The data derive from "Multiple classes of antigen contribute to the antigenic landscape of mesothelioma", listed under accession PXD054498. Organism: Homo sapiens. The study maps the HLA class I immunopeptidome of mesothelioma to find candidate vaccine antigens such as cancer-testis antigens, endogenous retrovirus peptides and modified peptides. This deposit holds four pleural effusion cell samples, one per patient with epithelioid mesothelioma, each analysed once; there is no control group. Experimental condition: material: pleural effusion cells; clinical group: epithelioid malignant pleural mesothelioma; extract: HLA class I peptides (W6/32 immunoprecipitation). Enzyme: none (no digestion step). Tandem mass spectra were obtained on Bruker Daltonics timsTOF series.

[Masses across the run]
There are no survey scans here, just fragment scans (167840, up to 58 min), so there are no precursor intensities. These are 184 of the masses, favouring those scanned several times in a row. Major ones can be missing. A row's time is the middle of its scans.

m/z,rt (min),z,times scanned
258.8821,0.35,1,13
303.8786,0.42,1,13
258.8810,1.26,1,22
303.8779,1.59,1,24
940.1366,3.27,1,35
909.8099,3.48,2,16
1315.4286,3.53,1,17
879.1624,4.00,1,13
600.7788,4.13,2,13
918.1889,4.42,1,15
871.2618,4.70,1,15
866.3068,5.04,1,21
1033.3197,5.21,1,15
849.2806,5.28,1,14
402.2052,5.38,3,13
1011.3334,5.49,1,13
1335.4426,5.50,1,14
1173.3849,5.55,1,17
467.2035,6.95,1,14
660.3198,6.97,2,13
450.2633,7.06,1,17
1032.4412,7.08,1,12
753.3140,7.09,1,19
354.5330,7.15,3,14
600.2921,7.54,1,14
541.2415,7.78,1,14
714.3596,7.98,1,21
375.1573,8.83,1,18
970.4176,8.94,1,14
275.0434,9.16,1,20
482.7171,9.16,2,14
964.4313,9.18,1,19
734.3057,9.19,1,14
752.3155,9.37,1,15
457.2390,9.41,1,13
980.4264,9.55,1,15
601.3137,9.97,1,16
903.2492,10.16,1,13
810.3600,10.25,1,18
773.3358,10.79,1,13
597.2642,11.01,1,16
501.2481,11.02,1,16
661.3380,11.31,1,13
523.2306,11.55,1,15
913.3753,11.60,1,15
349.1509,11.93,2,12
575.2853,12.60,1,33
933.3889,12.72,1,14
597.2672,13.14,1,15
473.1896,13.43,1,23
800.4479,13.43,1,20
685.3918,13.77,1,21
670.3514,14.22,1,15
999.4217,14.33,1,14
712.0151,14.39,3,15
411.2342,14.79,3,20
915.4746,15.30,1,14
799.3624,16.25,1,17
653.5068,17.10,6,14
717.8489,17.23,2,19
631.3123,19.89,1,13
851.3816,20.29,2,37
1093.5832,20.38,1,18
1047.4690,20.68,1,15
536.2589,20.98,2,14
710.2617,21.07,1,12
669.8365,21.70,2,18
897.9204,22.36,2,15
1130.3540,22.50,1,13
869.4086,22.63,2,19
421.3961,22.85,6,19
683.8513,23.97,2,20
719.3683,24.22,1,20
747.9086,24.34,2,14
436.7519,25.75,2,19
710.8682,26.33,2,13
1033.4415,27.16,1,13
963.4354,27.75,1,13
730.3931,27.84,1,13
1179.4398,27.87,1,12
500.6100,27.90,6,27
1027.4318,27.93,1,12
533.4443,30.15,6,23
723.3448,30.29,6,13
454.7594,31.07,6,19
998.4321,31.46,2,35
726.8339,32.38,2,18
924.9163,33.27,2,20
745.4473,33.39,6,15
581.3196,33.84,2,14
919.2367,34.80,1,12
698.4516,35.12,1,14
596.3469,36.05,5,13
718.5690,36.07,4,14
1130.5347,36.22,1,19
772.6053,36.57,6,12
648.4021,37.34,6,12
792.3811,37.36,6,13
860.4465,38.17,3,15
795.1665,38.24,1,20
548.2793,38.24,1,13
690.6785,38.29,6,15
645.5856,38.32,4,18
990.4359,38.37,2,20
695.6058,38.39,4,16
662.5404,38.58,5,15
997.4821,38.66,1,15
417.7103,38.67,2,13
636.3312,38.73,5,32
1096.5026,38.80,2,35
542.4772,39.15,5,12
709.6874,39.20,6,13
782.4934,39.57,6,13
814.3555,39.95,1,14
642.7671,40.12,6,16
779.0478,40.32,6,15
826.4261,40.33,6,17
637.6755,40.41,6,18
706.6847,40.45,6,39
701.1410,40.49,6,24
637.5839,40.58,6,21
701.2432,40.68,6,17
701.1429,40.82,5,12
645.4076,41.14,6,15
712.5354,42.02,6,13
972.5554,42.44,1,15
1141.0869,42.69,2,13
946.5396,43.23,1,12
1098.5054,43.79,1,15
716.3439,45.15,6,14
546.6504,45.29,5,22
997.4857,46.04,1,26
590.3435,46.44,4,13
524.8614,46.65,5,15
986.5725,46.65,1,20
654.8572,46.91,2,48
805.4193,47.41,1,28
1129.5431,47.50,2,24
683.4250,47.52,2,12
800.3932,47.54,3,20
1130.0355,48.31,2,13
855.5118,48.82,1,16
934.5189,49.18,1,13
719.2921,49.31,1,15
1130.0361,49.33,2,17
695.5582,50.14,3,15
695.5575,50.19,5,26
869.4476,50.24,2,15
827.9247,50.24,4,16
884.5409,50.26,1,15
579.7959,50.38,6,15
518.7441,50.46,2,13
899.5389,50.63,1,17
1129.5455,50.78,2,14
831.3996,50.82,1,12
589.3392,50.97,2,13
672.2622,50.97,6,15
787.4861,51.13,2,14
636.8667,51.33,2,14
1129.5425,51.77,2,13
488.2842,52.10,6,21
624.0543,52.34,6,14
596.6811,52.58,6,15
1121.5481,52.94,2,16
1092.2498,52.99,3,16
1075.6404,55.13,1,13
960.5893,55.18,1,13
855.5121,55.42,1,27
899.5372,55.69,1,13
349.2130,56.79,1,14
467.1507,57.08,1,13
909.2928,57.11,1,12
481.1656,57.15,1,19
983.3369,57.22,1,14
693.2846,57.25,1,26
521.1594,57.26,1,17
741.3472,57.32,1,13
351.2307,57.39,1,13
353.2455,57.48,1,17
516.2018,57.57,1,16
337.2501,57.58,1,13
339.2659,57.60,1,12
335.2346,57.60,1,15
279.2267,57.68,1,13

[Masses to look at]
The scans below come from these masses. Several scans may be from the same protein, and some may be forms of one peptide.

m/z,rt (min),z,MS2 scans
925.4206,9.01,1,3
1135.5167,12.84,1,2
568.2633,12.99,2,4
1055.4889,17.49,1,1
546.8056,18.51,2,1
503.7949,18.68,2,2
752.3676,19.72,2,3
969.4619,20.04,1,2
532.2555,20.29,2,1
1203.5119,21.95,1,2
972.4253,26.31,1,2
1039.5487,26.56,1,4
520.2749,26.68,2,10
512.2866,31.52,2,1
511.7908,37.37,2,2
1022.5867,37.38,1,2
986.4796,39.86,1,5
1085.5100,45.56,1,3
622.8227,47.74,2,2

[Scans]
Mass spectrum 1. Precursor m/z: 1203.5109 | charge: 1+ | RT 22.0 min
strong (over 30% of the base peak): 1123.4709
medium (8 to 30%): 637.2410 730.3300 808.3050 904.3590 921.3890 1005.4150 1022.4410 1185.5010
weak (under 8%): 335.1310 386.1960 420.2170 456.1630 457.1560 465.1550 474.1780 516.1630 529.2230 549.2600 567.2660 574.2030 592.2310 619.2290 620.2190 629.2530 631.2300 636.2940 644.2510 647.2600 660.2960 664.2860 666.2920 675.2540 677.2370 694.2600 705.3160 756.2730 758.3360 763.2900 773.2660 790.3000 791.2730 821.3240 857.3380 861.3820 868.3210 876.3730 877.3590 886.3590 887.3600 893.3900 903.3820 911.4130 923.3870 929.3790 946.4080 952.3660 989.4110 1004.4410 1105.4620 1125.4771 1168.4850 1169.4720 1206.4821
Shortlist:
1. QESEYGNITY: 99%
Source protein: Tyrosine-protein phosphatase non-receptor type 6 (PTPN6, P29350)
Matched peaks: 335.1310 = YGN internal | 386.1960 = GNIT internal | 474.1780 = b4 | 549.2600 = y5-18 | 567.2660 = y5 | 619.2290 = b5-18 | 620.2190 = b5-17 | 637.2410 = b5 | 677.2370 = b6-17 | 694.2600 = b6 | 730.3300 = y6 | 790.3000 = b7-18 | 791.2730 = b7-17 | 808.3050 = b7 | 893.3900 = a8 | 903.3820 = b8-18 | 904.3590 = b8-17 | 921.3890 = b8 | 929.3790 = y8-17 | 946.4080 = y8 | 1005.4150 = b9-17 | 1022.4410 = b9 | 1185.5010 = parent-18

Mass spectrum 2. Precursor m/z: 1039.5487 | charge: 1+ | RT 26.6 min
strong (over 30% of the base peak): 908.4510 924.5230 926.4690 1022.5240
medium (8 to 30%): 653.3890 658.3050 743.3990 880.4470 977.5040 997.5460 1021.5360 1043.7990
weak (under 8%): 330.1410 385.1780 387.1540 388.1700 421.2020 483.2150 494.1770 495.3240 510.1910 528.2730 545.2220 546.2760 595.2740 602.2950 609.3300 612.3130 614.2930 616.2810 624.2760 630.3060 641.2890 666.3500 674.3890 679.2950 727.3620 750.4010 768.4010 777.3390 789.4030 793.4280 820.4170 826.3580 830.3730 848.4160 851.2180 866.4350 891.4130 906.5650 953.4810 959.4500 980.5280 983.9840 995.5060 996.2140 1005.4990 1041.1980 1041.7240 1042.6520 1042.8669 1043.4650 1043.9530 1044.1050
Shortlist:
1. DRDGTIIHL: 99%
Source protein: Tyrosine-protein phosphatase non-receptor type 6 (PTPN6, P29350)
Matched peaks: 387.1540 = b3 | 495.3240 = y4 | 545.2220 = b5 | 630.3060 = a6 | 641.2890 = b6-17 | 653.3890 = y6 | 658.3050 = b6 | 750.4010 = y7-18 | 768.4010 = y7 | 880.4470 = a8 | 891.4130 = b8-17 | 908.4510 = b8 | 924.5230 = y8 | 1021.5360 = parent-18 | 1022.5240 = parent-17

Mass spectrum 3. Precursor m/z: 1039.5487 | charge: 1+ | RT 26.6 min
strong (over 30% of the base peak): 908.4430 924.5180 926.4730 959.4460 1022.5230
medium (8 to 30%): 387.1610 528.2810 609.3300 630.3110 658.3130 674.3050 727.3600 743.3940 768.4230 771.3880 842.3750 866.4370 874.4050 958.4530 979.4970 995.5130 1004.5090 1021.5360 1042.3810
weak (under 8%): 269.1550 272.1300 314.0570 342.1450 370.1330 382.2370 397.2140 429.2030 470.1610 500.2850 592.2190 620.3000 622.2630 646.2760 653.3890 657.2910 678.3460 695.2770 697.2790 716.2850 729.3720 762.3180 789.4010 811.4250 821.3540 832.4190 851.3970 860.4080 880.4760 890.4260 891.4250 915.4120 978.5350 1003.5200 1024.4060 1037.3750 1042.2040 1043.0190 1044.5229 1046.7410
The same precursor as scan 2 and at about the same time. The peaks in common include scan 2's b3, b6, b8, y6 and y8.
Shortlist:
1. DRDGTIIHL: 99%
Source protein: Tyrosine-protein phosphatase non-receptor type 6 (PTPN6, P29350)
Matched peaks: 269.1550 = y2 | 272.1300 = b2 | 382.2370 = y3 | 387.1610 = b3 | 630.3110 = a6 | 653.3890 = y6 | 658.3130 = b6 | 743.3940 = a7 | 768.4230 = y7 | 771.3880 = b7 | 890.4260 = b8-18 | 891.4250 = b8-17 | 908.4430 = b8 | 924.5180 = y8 | 1021.5360 = parent-18 | 1022.5230 = parent-17

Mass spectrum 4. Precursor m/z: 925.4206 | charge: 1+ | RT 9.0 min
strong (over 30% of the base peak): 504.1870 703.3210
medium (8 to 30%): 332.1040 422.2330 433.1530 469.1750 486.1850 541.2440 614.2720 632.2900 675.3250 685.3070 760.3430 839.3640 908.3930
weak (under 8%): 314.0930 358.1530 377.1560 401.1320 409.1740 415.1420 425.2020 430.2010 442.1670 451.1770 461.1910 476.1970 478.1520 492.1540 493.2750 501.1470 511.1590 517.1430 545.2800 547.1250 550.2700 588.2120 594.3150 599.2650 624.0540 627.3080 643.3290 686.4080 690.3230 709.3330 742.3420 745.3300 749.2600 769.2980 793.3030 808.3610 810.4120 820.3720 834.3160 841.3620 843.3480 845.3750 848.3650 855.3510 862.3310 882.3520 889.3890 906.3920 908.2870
Shortlist:
1. SEDTAKAGF: 99%
Source protein: Tyrosine-protein phosphatase non-receptor type 6 (PTPN6, P29350)
Matched peaks: 332.1040 = b3 | 415.1420 = b4-18 | 422.2330 = y4 | 433.1530 = b4 | 476.1970 = a5 | 486.1850 = b5-18 | 493.2750 = y5 | 504.1870 = b5 | 594.3150 = y6 | 614.2720 = b6-18 | 632.2900 = b6 | 675.3250 = a7 | 685.3070 = b7-18 | 703.3210 = b7 | 709.3330 = y7 | 742.3420 = b8-18 | 760.3430 = b8 | 820.3720 = y8-18 | 908.3930 = parent-17

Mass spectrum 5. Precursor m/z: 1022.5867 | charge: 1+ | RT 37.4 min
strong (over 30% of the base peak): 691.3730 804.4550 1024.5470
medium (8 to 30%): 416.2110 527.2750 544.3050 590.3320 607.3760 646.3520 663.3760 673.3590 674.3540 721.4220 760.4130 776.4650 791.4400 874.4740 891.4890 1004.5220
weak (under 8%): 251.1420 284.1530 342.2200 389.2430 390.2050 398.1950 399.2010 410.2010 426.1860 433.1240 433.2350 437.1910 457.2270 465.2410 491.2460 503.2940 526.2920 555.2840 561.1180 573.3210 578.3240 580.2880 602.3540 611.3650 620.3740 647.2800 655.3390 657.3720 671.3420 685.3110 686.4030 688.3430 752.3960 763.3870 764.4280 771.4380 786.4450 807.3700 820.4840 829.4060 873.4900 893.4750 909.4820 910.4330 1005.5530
Shortlist:
1. TTVNKFLSL: 99%
Source protein: U3 small nucleolar RNA-associated protein NOL7 (NOL7, Q9UMY1)
Matched peaks: 390.2050 = NKF internal | 416.2110 = b4 | 503.2940 = NKFL internal | 526.2920 = b5-18 | 527.2750 = b5-17 | 544.3050 = b5 | 607.3760 = y5 | 663.3760 = a6 | 673.3590 = b6-18 | 691.3730 = b6 | 721.4220 = y6 | 776.4650 = a7 | 786.4450 = b7-18 | 804.4550 = b7 | 820.4840 = y7 | 891.4890 = b8 | 1005.5530 = parent-17

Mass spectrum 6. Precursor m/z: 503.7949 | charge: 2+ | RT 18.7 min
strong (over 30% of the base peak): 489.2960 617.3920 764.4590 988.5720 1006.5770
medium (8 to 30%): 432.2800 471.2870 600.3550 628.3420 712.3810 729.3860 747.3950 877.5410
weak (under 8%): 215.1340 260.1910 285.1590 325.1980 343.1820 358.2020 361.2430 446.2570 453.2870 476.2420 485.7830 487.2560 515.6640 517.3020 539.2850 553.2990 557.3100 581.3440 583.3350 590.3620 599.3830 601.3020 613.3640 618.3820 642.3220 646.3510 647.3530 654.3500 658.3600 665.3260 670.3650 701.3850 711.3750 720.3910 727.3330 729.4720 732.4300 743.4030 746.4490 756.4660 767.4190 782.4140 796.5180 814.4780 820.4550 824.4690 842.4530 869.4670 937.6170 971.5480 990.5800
Shortlist:
1. ELFKGATLK: 99%
Source protein: FK506-binding protein 15 (FKBP15, Q5T1M5)
Matched peaks: 215.1340 = a2 | 260.1910 = y2 | 358.2020 = KGAT internal | 361.2430 = y3 | 432.2800 = y4 | 471.2870 = y5-18 | 489.2960 = y5 | 557.3100 = b5-18 | 599.3830 = y6-18 | 617.3920 = y6 | 628.3420 = b6-18 | 646.3510 = b6 | 729.3860 = b7-18 | 746.4490 = y7-18 | 747.3950 = b7 | 764.4590 = y7 | 877.5410 = y8 | 1006.5770 = parent

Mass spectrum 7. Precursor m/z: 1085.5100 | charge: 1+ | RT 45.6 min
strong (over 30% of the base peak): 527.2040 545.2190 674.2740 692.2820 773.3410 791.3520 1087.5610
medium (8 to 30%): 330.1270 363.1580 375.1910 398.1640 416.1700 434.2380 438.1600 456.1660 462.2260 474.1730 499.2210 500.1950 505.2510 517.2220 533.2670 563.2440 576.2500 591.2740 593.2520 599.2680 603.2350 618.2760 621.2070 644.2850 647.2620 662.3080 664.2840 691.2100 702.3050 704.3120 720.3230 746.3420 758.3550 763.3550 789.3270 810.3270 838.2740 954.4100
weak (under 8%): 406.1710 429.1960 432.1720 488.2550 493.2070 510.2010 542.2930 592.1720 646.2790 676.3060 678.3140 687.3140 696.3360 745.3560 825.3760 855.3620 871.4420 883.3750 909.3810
Shortlist:
1. EEASGAFVYL: 99%
Source protein: Tyrosine-protein phosphatase non-receptor type 6 (PTPN6, P29350)
Matched peaks: 330.1270 = b3 | 363.1580 = SGAF internal | 456.1660 = b5-18 | 474.1730 = b5 | 517.2220 = a6 | 527.2040 = b6-18 | 545.2190 = b6 | 664.2840 = a7 | 674.2740 = b7-18 | 692.2820 = b7 | 763.3550 = a8 | 773.3410 = b8-18 | 791.3520 = b8 | 954.4100 = b9

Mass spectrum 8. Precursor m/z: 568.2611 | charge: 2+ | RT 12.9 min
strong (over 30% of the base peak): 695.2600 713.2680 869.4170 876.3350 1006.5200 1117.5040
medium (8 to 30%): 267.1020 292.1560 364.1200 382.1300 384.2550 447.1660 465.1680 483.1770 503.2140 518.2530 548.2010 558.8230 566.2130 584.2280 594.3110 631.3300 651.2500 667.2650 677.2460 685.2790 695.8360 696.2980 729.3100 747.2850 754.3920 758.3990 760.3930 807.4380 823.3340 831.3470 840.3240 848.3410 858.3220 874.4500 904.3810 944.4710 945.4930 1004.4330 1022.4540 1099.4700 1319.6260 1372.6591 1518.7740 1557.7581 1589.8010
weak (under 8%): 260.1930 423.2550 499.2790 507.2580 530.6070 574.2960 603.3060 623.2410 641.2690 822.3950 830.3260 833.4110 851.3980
Shortlist:
1. EHDTTEYKL: 99%
Source protein: Tyrosine-protein phosphatase non-receptor type 6 (PTPN6, P29350)
Matched peaks: 260.1930 = y2 | 267.1020 = b2 | 364.1200 = b3-18 | 382.1300 = b3 | 423.2550 = y3 | 447.1660 = DTTE internal | 465.1680 = b4-18 | 483.1770 = b4 | 566.2130 = b5-18 | 584.2280 = b5 | 685.2790 = a6 | 695.2600 = b6-18 | 713.2680 = b6 | 754.3920 = y6 | 848.3410 = a7 | 851.3980 = y7-18 | 858.3220 = b7-18 | 869.4170 = y7 | 876.3350 = b7 | 1004.4330 = b8

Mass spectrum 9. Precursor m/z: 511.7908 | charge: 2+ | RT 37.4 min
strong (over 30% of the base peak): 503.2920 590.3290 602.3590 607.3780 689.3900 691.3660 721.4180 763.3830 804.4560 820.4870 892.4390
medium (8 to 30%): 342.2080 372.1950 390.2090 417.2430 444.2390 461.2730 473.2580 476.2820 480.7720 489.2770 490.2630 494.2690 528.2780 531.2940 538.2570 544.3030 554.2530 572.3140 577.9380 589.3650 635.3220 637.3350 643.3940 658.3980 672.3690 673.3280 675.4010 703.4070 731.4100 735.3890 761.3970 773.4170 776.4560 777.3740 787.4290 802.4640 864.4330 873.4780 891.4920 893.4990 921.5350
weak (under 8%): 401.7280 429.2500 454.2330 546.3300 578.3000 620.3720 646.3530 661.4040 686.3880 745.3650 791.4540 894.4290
The same neutral mass as scan 5, in a different charge state and at about the same time. Recurring here: that scan's b5, b6, b7, b8, y5, y6 and y7.
Shortlist:
1. TTVNKFLSL: 99%
Source protein: U3 small nucleolar RNA-associated protein NOL7 (NOL7, Q9UMY1)
Matched peaks: 342.2080 = VNK internal | 390.2090 = NKF internal | 461.2730 = y8(2+) | 476.2820 = KFLS internal | 489.2770 = VNKF internal | 503.2920 = NKFL internal | 544.3030 = b5 | 589.3650 = y5-18 | 607.3780 = y5 | 691.3660 = b6 | 703.4070 = y6-18 | 721.4180 = y6 | 776.4560 = a7 | 787.4290 = b7-17 | 804.4560 = b7 | 820.4870 = y7 | 873.4780 = b8-18 | 891.4920 = b8 | 921.5350 = y8

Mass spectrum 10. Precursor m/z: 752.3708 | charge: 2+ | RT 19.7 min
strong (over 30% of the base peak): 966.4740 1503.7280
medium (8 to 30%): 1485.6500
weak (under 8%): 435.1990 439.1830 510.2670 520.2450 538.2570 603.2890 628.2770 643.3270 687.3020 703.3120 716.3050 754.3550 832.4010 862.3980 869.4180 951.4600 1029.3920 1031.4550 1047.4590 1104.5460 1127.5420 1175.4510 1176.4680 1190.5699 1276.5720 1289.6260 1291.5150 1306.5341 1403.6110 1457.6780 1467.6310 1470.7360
Shortlist:
1. DVVSHPPEGPWQR: 90%
Source protein: DNA polymerase delta catalytic subunit (POLD1, P28340)
Matched peaks: 510.2670 = a5 | 520.2450 = b5-18 | 538.2570 = b5 | 643.3270 = y5 | 754.3550 = y6-18 | 869.4180 = y7 | 966.4740 = y8 | 1190.5699 = y10 | 1289.6260 = y11 | 1503.7280 = parent

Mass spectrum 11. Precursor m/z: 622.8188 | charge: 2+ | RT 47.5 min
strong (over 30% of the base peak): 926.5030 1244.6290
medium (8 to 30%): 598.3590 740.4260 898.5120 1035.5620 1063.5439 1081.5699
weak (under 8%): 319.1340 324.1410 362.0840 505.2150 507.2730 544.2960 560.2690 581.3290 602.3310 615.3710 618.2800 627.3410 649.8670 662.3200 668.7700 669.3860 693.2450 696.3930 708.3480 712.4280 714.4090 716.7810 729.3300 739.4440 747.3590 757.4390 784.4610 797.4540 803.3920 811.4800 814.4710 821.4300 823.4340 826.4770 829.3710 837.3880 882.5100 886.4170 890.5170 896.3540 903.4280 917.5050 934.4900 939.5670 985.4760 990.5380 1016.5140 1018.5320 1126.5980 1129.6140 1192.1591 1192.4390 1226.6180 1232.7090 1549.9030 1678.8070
Shortlist:
1. DLIREIWHY: 99%
Source protein: Tyrosine-protein phosphatase non-receptor type 6 (PTPN6, P29350)
Matched peaks: 319.1340 = y2 | 505.2150 = y3 | 618.2800 = y4 | 627.3410 = b5 | 712.4280 = a6 | 729.3300 = y5-18 | 740.4260 = b6 | 747.3590 = y5 | 886.4170 = y6-17 | 898.5120 = a7 | 903.4280 = y6 | 926.5030 = b7 | 1016.5140 = y7 | 1035.5620 = a8 | 1063.5439 = b8 | 1129.6140 = y8 | 1244.6290 = parent

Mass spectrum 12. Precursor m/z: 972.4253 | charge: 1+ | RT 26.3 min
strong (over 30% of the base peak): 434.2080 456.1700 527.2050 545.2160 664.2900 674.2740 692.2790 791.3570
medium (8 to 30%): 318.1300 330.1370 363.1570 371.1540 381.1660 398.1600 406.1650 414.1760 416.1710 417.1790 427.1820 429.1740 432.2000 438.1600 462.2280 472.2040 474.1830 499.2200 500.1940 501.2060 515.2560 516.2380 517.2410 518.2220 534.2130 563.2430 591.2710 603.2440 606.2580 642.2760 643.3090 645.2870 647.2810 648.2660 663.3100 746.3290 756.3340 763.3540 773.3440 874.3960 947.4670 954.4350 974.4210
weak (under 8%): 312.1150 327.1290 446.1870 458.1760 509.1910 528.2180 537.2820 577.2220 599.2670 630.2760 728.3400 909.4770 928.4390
Against scan 7, the neutral mass is about 113.08 Da lighter. The peaks in common include scan 7's b5, b6, b7 and b8.
Shortlist:
1. EEASGAFVY: 99%
Source protein: Tyrosine-protein phosphatase non-receptor type 6 (PTPN6, P29350)
Matched peaks: 330.1370 = b3 | 446.1870 = a5 | 456.1700 = b5-18 | 474.1830 = b5 | 527.2050 = b6-18 | 545.2160 = b6 | 643.3090 = y6 | 664.2900 = a7 | 674.2740 = b7-18 | 692.2790 = b7 | 763.3540 = a8 | 773.3440 = b8-18 | 791.3570 = b8 | 954.4350 = parent-18

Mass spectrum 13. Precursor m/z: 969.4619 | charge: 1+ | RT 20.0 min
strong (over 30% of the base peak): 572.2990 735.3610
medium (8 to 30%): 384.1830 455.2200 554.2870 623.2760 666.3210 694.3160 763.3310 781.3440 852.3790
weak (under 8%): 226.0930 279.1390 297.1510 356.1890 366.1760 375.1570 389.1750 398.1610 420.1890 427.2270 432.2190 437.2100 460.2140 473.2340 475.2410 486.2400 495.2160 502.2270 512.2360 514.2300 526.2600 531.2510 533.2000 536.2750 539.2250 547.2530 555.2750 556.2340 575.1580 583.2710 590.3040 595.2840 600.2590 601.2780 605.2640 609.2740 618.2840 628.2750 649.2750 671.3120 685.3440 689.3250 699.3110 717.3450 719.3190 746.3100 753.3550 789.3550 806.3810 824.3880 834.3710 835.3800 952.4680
Shortlist:
1. YAYPQASAV: 99%
Source protein: FK506-binding protein 15 (FKBP15, Q5T1M5)
Matched peaks: 297.1510 = PQA internal | 384.1830 = PQAS internal | 389.1750 = YPQ internal | 398.1610 = b3 | 455.2200 = PQASA internal | 460.2140 = AYPQ internal | 475.2410 = y5 | 495.2160 = b4 | 554.2870 = y6-18 | 555.2750 = y6-17 | 572.2990 = y6 | 595.2840 = a5 | 605.2640 = b5-18 | 623.2760 = b5 | 666.3210 = a6 | 694.3160 = b6 | 717.3450 = y7-18 | 735.3610 = y7 | 753.3550 = a7 | 763.3310 = b7-18 | 781.3440 = b7 | 789.3550 = y8-17 | 806.3810 = y8 | 824.3880 = a8 | 834.3710 = b8-18 | 852.3790 = b8

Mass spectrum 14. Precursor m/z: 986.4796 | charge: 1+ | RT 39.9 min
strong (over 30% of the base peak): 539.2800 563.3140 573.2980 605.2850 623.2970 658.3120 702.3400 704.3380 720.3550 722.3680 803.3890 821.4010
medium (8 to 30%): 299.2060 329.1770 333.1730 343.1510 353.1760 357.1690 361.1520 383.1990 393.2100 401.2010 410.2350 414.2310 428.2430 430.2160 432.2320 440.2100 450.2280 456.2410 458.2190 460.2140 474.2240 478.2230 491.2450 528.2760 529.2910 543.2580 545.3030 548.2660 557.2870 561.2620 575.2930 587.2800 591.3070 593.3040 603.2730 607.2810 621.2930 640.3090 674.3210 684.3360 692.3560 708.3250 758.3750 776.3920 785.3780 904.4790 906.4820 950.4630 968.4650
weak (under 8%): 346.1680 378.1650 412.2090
Shortlist:
1. YTVGGLETF: 99%
Source protein: Tyrosine-protein phosphatase non-receptor type 6 (PTPN6, P29350)
Matched peaks: 357.1690 = GGLE internal | 378.1650 = y3-18 | 401.2010 = GLET internal | 450.2280 = a5 | 460.2140 = b5-18 | 478.2230 = b5 | 491.2450 = y4-18 | 548.2660 = y5-18 | 563.3140 = a6 | 573.2980 = b6-18 | 591.3070 = b6 | 605.2850 = y6-18 | 623.2970 = y6 | 692.3560 = a7 | 702.3400 = b7-18 | 704.3380 = y7-18 | 720.3550 = b7 | 722.3680 = y7 | 803.3890 = b8-18 | 821.4010 = b8 | 968.4650 = parent-18

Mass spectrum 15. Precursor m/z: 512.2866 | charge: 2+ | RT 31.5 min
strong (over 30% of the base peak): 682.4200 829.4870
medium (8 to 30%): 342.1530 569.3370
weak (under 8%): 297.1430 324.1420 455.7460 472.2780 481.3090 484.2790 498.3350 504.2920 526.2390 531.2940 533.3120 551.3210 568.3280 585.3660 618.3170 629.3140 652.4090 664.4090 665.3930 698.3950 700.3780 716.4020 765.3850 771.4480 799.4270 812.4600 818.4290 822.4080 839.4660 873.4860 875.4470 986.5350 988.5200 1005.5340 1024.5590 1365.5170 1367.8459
Shortlist:
1. GHFPSPIRL: 99%
Source protein: DNA polymerase delta catalytic subunit (POLD1, P28340)
Matched peaks: 324.1420 = b3-18 | 342.1530 = b3 | 481.3090 = y4-17 | 498.3350 = y4 | 526.2390 = b5 | 551.3210 = PSPIR internal | 585.3660 = y5 | 664.4090 = y6-18 | 665.3930 = y6-17 | 682.4200 = y6 | 812.4600 = y7-17 | 829.4870 = y7 | 875.4470 = b8-17

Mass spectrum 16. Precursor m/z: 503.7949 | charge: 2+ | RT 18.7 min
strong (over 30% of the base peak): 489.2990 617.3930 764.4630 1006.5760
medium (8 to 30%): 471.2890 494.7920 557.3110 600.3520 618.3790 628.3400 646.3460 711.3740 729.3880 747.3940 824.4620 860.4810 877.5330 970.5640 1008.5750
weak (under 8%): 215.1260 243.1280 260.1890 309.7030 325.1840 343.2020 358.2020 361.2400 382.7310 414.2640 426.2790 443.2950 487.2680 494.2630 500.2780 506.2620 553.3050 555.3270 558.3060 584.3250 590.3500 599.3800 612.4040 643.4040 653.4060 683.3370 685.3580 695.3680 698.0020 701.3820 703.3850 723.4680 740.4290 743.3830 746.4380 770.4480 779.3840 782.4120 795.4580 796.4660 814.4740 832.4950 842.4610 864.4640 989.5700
The same precursor as scan 6 and at about the same time. The peaks in common include that scan's b6, b7, y2, y3, y5, y6, y7 and y8.
Shortlist:
1. ELFKGATLK: 99%
Source protein: FK506-binding protein 15 (FKBP15, Q5T1M5)
Matched peaks: 243.1280 = b2 | 260.1890 = y2 | 358.2020 = KGAT internal | 361.2400 = y3 | 382.7310 = y7(2+) | 414.2640 = y4-18 | 471.2890 = y5-18 | 489.2990 = y5 | 494.7920 = parent-18(2+) | 500.2780 = b4-18 | 557.3110 = b5-18 | 558.3060 = b5-18 iso1 | 599.3800 = y6-18 | 600.3520 = y6-17 | 617.3930 = y6 | 628.3400 = b6-18 | 646.3460 = b6 | 729.3880 = b7-18 | 746.4380 = y7-18 | 747.3940 = b7 | 764.4630 = y7 | 842.4610 = b8-18 | 860.4810 = b8 | 877.5330 = y8 | 1006.5760 = parent

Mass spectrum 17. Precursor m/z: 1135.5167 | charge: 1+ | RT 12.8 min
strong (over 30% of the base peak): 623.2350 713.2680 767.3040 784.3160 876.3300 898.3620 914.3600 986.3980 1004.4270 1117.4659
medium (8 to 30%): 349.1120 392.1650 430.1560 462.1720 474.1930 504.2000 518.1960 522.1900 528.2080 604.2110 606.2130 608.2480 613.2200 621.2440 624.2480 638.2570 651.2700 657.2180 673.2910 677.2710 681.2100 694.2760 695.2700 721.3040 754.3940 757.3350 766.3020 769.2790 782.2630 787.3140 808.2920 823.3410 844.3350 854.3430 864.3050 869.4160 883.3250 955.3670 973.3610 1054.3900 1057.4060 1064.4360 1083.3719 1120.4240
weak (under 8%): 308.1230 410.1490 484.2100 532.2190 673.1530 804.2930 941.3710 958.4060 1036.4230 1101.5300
The same neutral mass as scan 8, at another charge and at about the same time. The peaks in common include scan 8's b6, b7, b8, y6 and y7.
Shortlist:
1. EHDTTEYKL: 99%
Source protein: Tyrosine-protein phosphatase non-receptor type 6 (PTPN6, P29350)
Matched peaks: 713.2680 = b6 | 754.3940 = y6 | 869.4160 = y7 | 876.3300 = b7 | 986.3980 = b8-18 | 1004.4270 = b8

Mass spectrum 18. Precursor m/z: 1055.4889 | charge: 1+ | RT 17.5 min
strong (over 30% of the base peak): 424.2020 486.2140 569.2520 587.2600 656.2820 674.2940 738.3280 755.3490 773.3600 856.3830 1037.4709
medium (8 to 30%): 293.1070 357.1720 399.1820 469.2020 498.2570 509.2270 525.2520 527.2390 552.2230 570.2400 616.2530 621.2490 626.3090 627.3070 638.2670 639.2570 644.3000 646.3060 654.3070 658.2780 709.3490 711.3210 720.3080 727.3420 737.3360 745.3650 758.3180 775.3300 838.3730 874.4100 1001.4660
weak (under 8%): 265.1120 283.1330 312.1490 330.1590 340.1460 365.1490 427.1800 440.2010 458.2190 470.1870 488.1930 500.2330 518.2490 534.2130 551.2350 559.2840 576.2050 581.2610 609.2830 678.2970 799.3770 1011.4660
Shortlist:
1. QEVETSVTY: 99%
Source protein: Cytochrome b5 type B (CYB5B, O43169)
Matched peaks: 265.1120 = y2-18 | 312.1490 = VET-18 internal | 330.1590 = VET internal | 357.1720 = b3 | 458.2190 = a4 | 486.2140 = b4 | 569.2520 = b5-18 | 570.2400 = b5-17 | 587.2600 = b5 | 646.3060 = a6 | 656.2820 = b6-18 | 674.2940 = b6 | 745.3650 = a7 | 755.3490 = b7-18 | 773.3600 = b7 | 856.3830 = b8-18 | 874.4100 = b8 | 1037.4709 = parent-18

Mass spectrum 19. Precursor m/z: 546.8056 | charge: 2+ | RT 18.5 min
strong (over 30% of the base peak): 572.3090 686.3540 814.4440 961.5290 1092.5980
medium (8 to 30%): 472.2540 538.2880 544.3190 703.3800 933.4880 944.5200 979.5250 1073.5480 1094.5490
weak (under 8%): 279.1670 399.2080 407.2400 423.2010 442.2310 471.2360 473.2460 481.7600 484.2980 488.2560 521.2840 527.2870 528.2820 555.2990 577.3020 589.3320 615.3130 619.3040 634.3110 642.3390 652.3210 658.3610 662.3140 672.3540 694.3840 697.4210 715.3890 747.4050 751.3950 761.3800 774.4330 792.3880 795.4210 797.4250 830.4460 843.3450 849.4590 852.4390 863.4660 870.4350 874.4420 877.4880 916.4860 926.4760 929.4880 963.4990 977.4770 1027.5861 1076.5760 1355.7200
Shortlist:
1. NRTTVNKFL: 98%
Source protein: U3 small nucleolar RNA-associated protein NOL7 (NOL7, Q9UMY1)
Matched peaks: 279.1670 = y2 | 399.2080 = b7-17(2+) | 472.2540 = b8-18(2+) | 473.2460 = b4 | 538.2880 = parent-17(2+) | 544.3190 = a5 | 572.3090 = b5 | 658.3610 = a6 | 686.3540 = b6 | 797.4250 = b7-17 | 814.4440 = b7 | 961.5290 = b8 | 1092.5980 = parent

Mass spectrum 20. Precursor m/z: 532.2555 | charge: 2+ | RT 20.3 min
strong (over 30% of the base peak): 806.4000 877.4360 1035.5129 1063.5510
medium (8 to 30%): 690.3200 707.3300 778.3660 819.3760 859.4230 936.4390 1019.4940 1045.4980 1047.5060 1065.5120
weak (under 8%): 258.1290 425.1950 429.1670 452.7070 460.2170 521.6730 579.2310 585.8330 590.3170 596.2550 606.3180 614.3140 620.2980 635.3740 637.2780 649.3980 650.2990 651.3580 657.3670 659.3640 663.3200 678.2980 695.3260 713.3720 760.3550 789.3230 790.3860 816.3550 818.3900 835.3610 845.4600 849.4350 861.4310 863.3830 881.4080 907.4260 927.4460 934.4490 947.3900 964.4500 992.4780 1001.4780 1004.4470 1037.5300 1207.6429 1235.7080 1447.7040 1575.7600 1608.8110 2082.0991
Shortlist: no reliable match

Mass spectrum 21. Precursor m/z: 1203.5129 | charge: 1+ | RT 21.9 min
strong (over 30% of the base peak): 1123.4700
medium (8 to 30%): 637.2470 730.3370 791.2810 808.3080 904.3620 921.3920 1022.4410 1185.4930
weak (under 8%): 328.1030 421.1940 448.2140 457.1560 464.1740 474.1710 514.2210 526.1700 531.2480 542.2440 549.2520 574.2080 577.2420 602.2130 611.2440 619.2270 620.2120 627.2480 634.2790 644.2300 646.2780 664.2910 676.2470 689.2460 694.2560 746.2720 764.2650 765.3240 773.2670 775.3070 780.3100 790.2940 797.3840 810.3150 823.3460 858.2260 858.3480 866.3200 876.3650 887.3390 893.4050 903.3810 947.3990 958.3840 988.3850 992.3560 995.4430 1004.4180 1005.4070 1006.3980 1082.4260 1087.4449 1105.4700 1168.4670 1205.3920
The same precursor as scan 1 and at about the same time. Recurring here: scan 1's b5, b6, b7, b8, b9 and y6.
Shortlist:
1. QESEYGNITY: 99%
Source protein: Tyrosine-protein phosphatase non-receptor type 6 (PTPN6, P29350)
Matched peaks: 448.2140 = YGNI internal | 464.1740 = EYGN internal | 619.2270 = b5-18 | 620.2120 = b5-17 | 637.2470 = b5 | 676.2470 = b6-18 | 694.2560 = b6 | 730.3370 = y6 | 780.3100 = a7 | 790.2940 = b7-18 | 791.2810 = b7-17 | 808.3080 = b7 | 893.4050 = a8 | 903.3810 = b8-18 | 904.3620 = b8-17 | 921.3920 = b8 | 1004.4180 = b9-18 | 1005.4070 = b9-17 | 1006.3980 = b9-17 iso1 | 1022.4410 = b9 | 1185.4930 = parent-18

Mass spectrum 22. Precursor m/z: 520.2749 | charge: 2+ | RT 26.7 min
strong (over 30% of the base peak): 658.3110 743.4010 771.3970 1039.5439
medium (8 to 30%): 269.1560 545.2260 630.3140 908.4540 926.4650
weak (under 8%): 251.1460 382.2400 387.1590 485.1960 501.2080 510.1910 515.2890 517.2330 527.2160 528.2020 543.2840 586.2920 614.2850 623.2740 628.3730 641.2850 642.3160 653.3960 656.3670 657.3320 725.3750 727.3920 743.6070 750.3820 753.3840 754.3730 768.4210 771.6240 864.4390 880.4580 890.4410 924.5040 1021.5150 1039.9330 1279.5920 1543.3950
The same neutral mass as scan 2, at another charge and at about the same time. The peaks in common include that scan's b3, b5, b6, b8, y6 and y8.
Shortlist:
1. DRDGTIIHL: 99%
Source protein: Tyrosine-protein phosphatase non-receptor type 6 (PTPN6, P29350)
Matched peaks: 251.1460 = y2-18 | 269.1560 = y2 | 382.2400 = y3 | 387.1590 = b3 | 517.2330 = a5 | 527.2160 = b5-18 | 528.2020 = b5-17 | 545.2260 = b5 | 630.3140 = a6 | 641.2850 = b6-17 | 653.3960 = y6 | 658.3110 = b6 | 743.4010 = a7 | 753.3840 = b7-18 | 754.3730 = b7-17 | 768.4210 = y7 | 771.3970 = b7 | 880.4580 = a8 | 890.4410 = b8-18 | 908.4540 = b8 | 924.5040 = y8 | 1039.5439 = parent

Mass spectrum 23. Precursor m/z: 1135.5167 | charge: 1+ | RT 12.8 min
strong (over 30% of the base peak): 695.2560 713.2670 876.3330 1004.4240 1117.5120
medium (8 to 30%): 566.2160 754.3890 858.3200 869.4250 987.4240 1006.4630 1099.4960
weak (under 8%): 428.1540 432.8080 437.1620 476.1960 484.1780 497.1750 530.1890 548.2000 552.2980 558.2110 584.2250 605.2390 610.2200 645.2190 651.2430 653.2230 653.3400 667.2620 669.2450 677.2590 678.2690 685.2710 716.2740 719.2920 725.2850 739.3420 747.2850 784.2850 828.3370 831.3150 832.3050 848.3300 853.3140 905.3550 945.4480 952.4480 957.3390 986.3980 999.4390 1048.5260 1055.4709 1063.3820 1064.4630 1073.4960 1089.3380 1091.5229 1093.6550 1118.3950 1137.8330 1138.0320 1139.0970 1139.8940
The same precursor as scan 17 and at about the same time. The peaks in common include that scan's b6, b7, b8, y6 and y7.
Shortlist:
1. EHDTTEYKL: 99%
Source protein: Tyrosine-protein phosphatase non-receptor type 6 (PTPN6, P29350)
Matched peaks: 552.2980 = y4 | 566.2160 = b5-18 | 584.2250 = b5 | 653.3400 = y5 | 685.2710 = a6 | 695.2560 = b6-18 | 713.2670 = b6 | 754.3890 = y6 | 848.3300 = a7 | 858.3200 = b7-18 | 869.4250 = y7 | 876.3330 = b7 | 986.3980 = b8-18 | 1004.4240 = b8 | 1006.4630 = y8 | 1117.5120 = parent-18

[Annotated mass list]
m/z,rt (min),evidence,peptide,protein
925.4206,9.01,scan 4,SEDTAKAGF,PTPN6
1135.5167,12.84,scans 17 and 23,EHDTTEYKL,PTPN6
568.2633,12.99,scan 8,EHDTTEYKL,PTPN6
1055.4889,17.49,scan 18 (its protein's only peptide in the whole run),QEVETSVTY,CYB5B (rests on one peptide)
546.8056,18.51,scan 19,NRTTVNKFL,NOL7
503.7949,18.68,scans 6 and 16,ELFKGATLK,FKBP15
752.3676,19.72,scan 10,DVVSHPPEGPWQR,POLD1
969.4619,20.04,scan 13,YAYPQASAV,FKBP15
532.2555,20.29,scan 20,unknown,-
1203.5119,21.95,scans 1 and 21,QESEYGNITY,PTPN6
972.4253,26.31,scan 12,EEASGAFVY,PTPN6
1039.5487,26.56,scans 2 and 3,DRDGTIIHL,PTPN6
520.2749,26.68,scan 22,DRDGTIIHL,PTPN6
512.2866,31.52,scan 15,GHFPSPIRL,POLD1
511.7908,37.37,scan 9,TTVNKFLSL,NOL7
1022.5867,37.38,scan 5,TTVNKFLSL,NOL7
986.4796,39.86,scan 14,YTVGGLETF,PTPN6
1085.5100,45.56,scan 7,EEASGAFVYL,PTPN6
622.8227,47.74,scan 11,DLIREIWHY,PTPN6

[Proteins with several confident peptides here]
- Scans 1, 2, 3, 4, 7, 8, 11, 12, 14, 17, 21, 22 and 23: 8 peptides of Tyrosine-protein phosphatase non-receptor type 6 (PTPN6, P29350). These scans cover residues 88-96, 176-184, 200-209, 236-244, 384-392, 404-412 and 532-541 of its 595 residues.
- Scans 5, 9 and 19: 2 peptides of U3 small nucleolar RNA-associated protein NOL7 (NOL7, Q9UMY1). These scans cover residues 204-214 of its 257 residues.
- Scans 6, 13 and 16: 2 peptides of FK506-binding protein 15 (FKBP15, Q5T1M5). These scans cover residues 469-477 and 1170-1178 of its 1219 residues.
- Scans 10 and 15: 2 peptides of DNA polymerase delta catalytic subunit (POLD1, P28340). These scans cover residues 294-306 and 784-792 of its 1107 residues.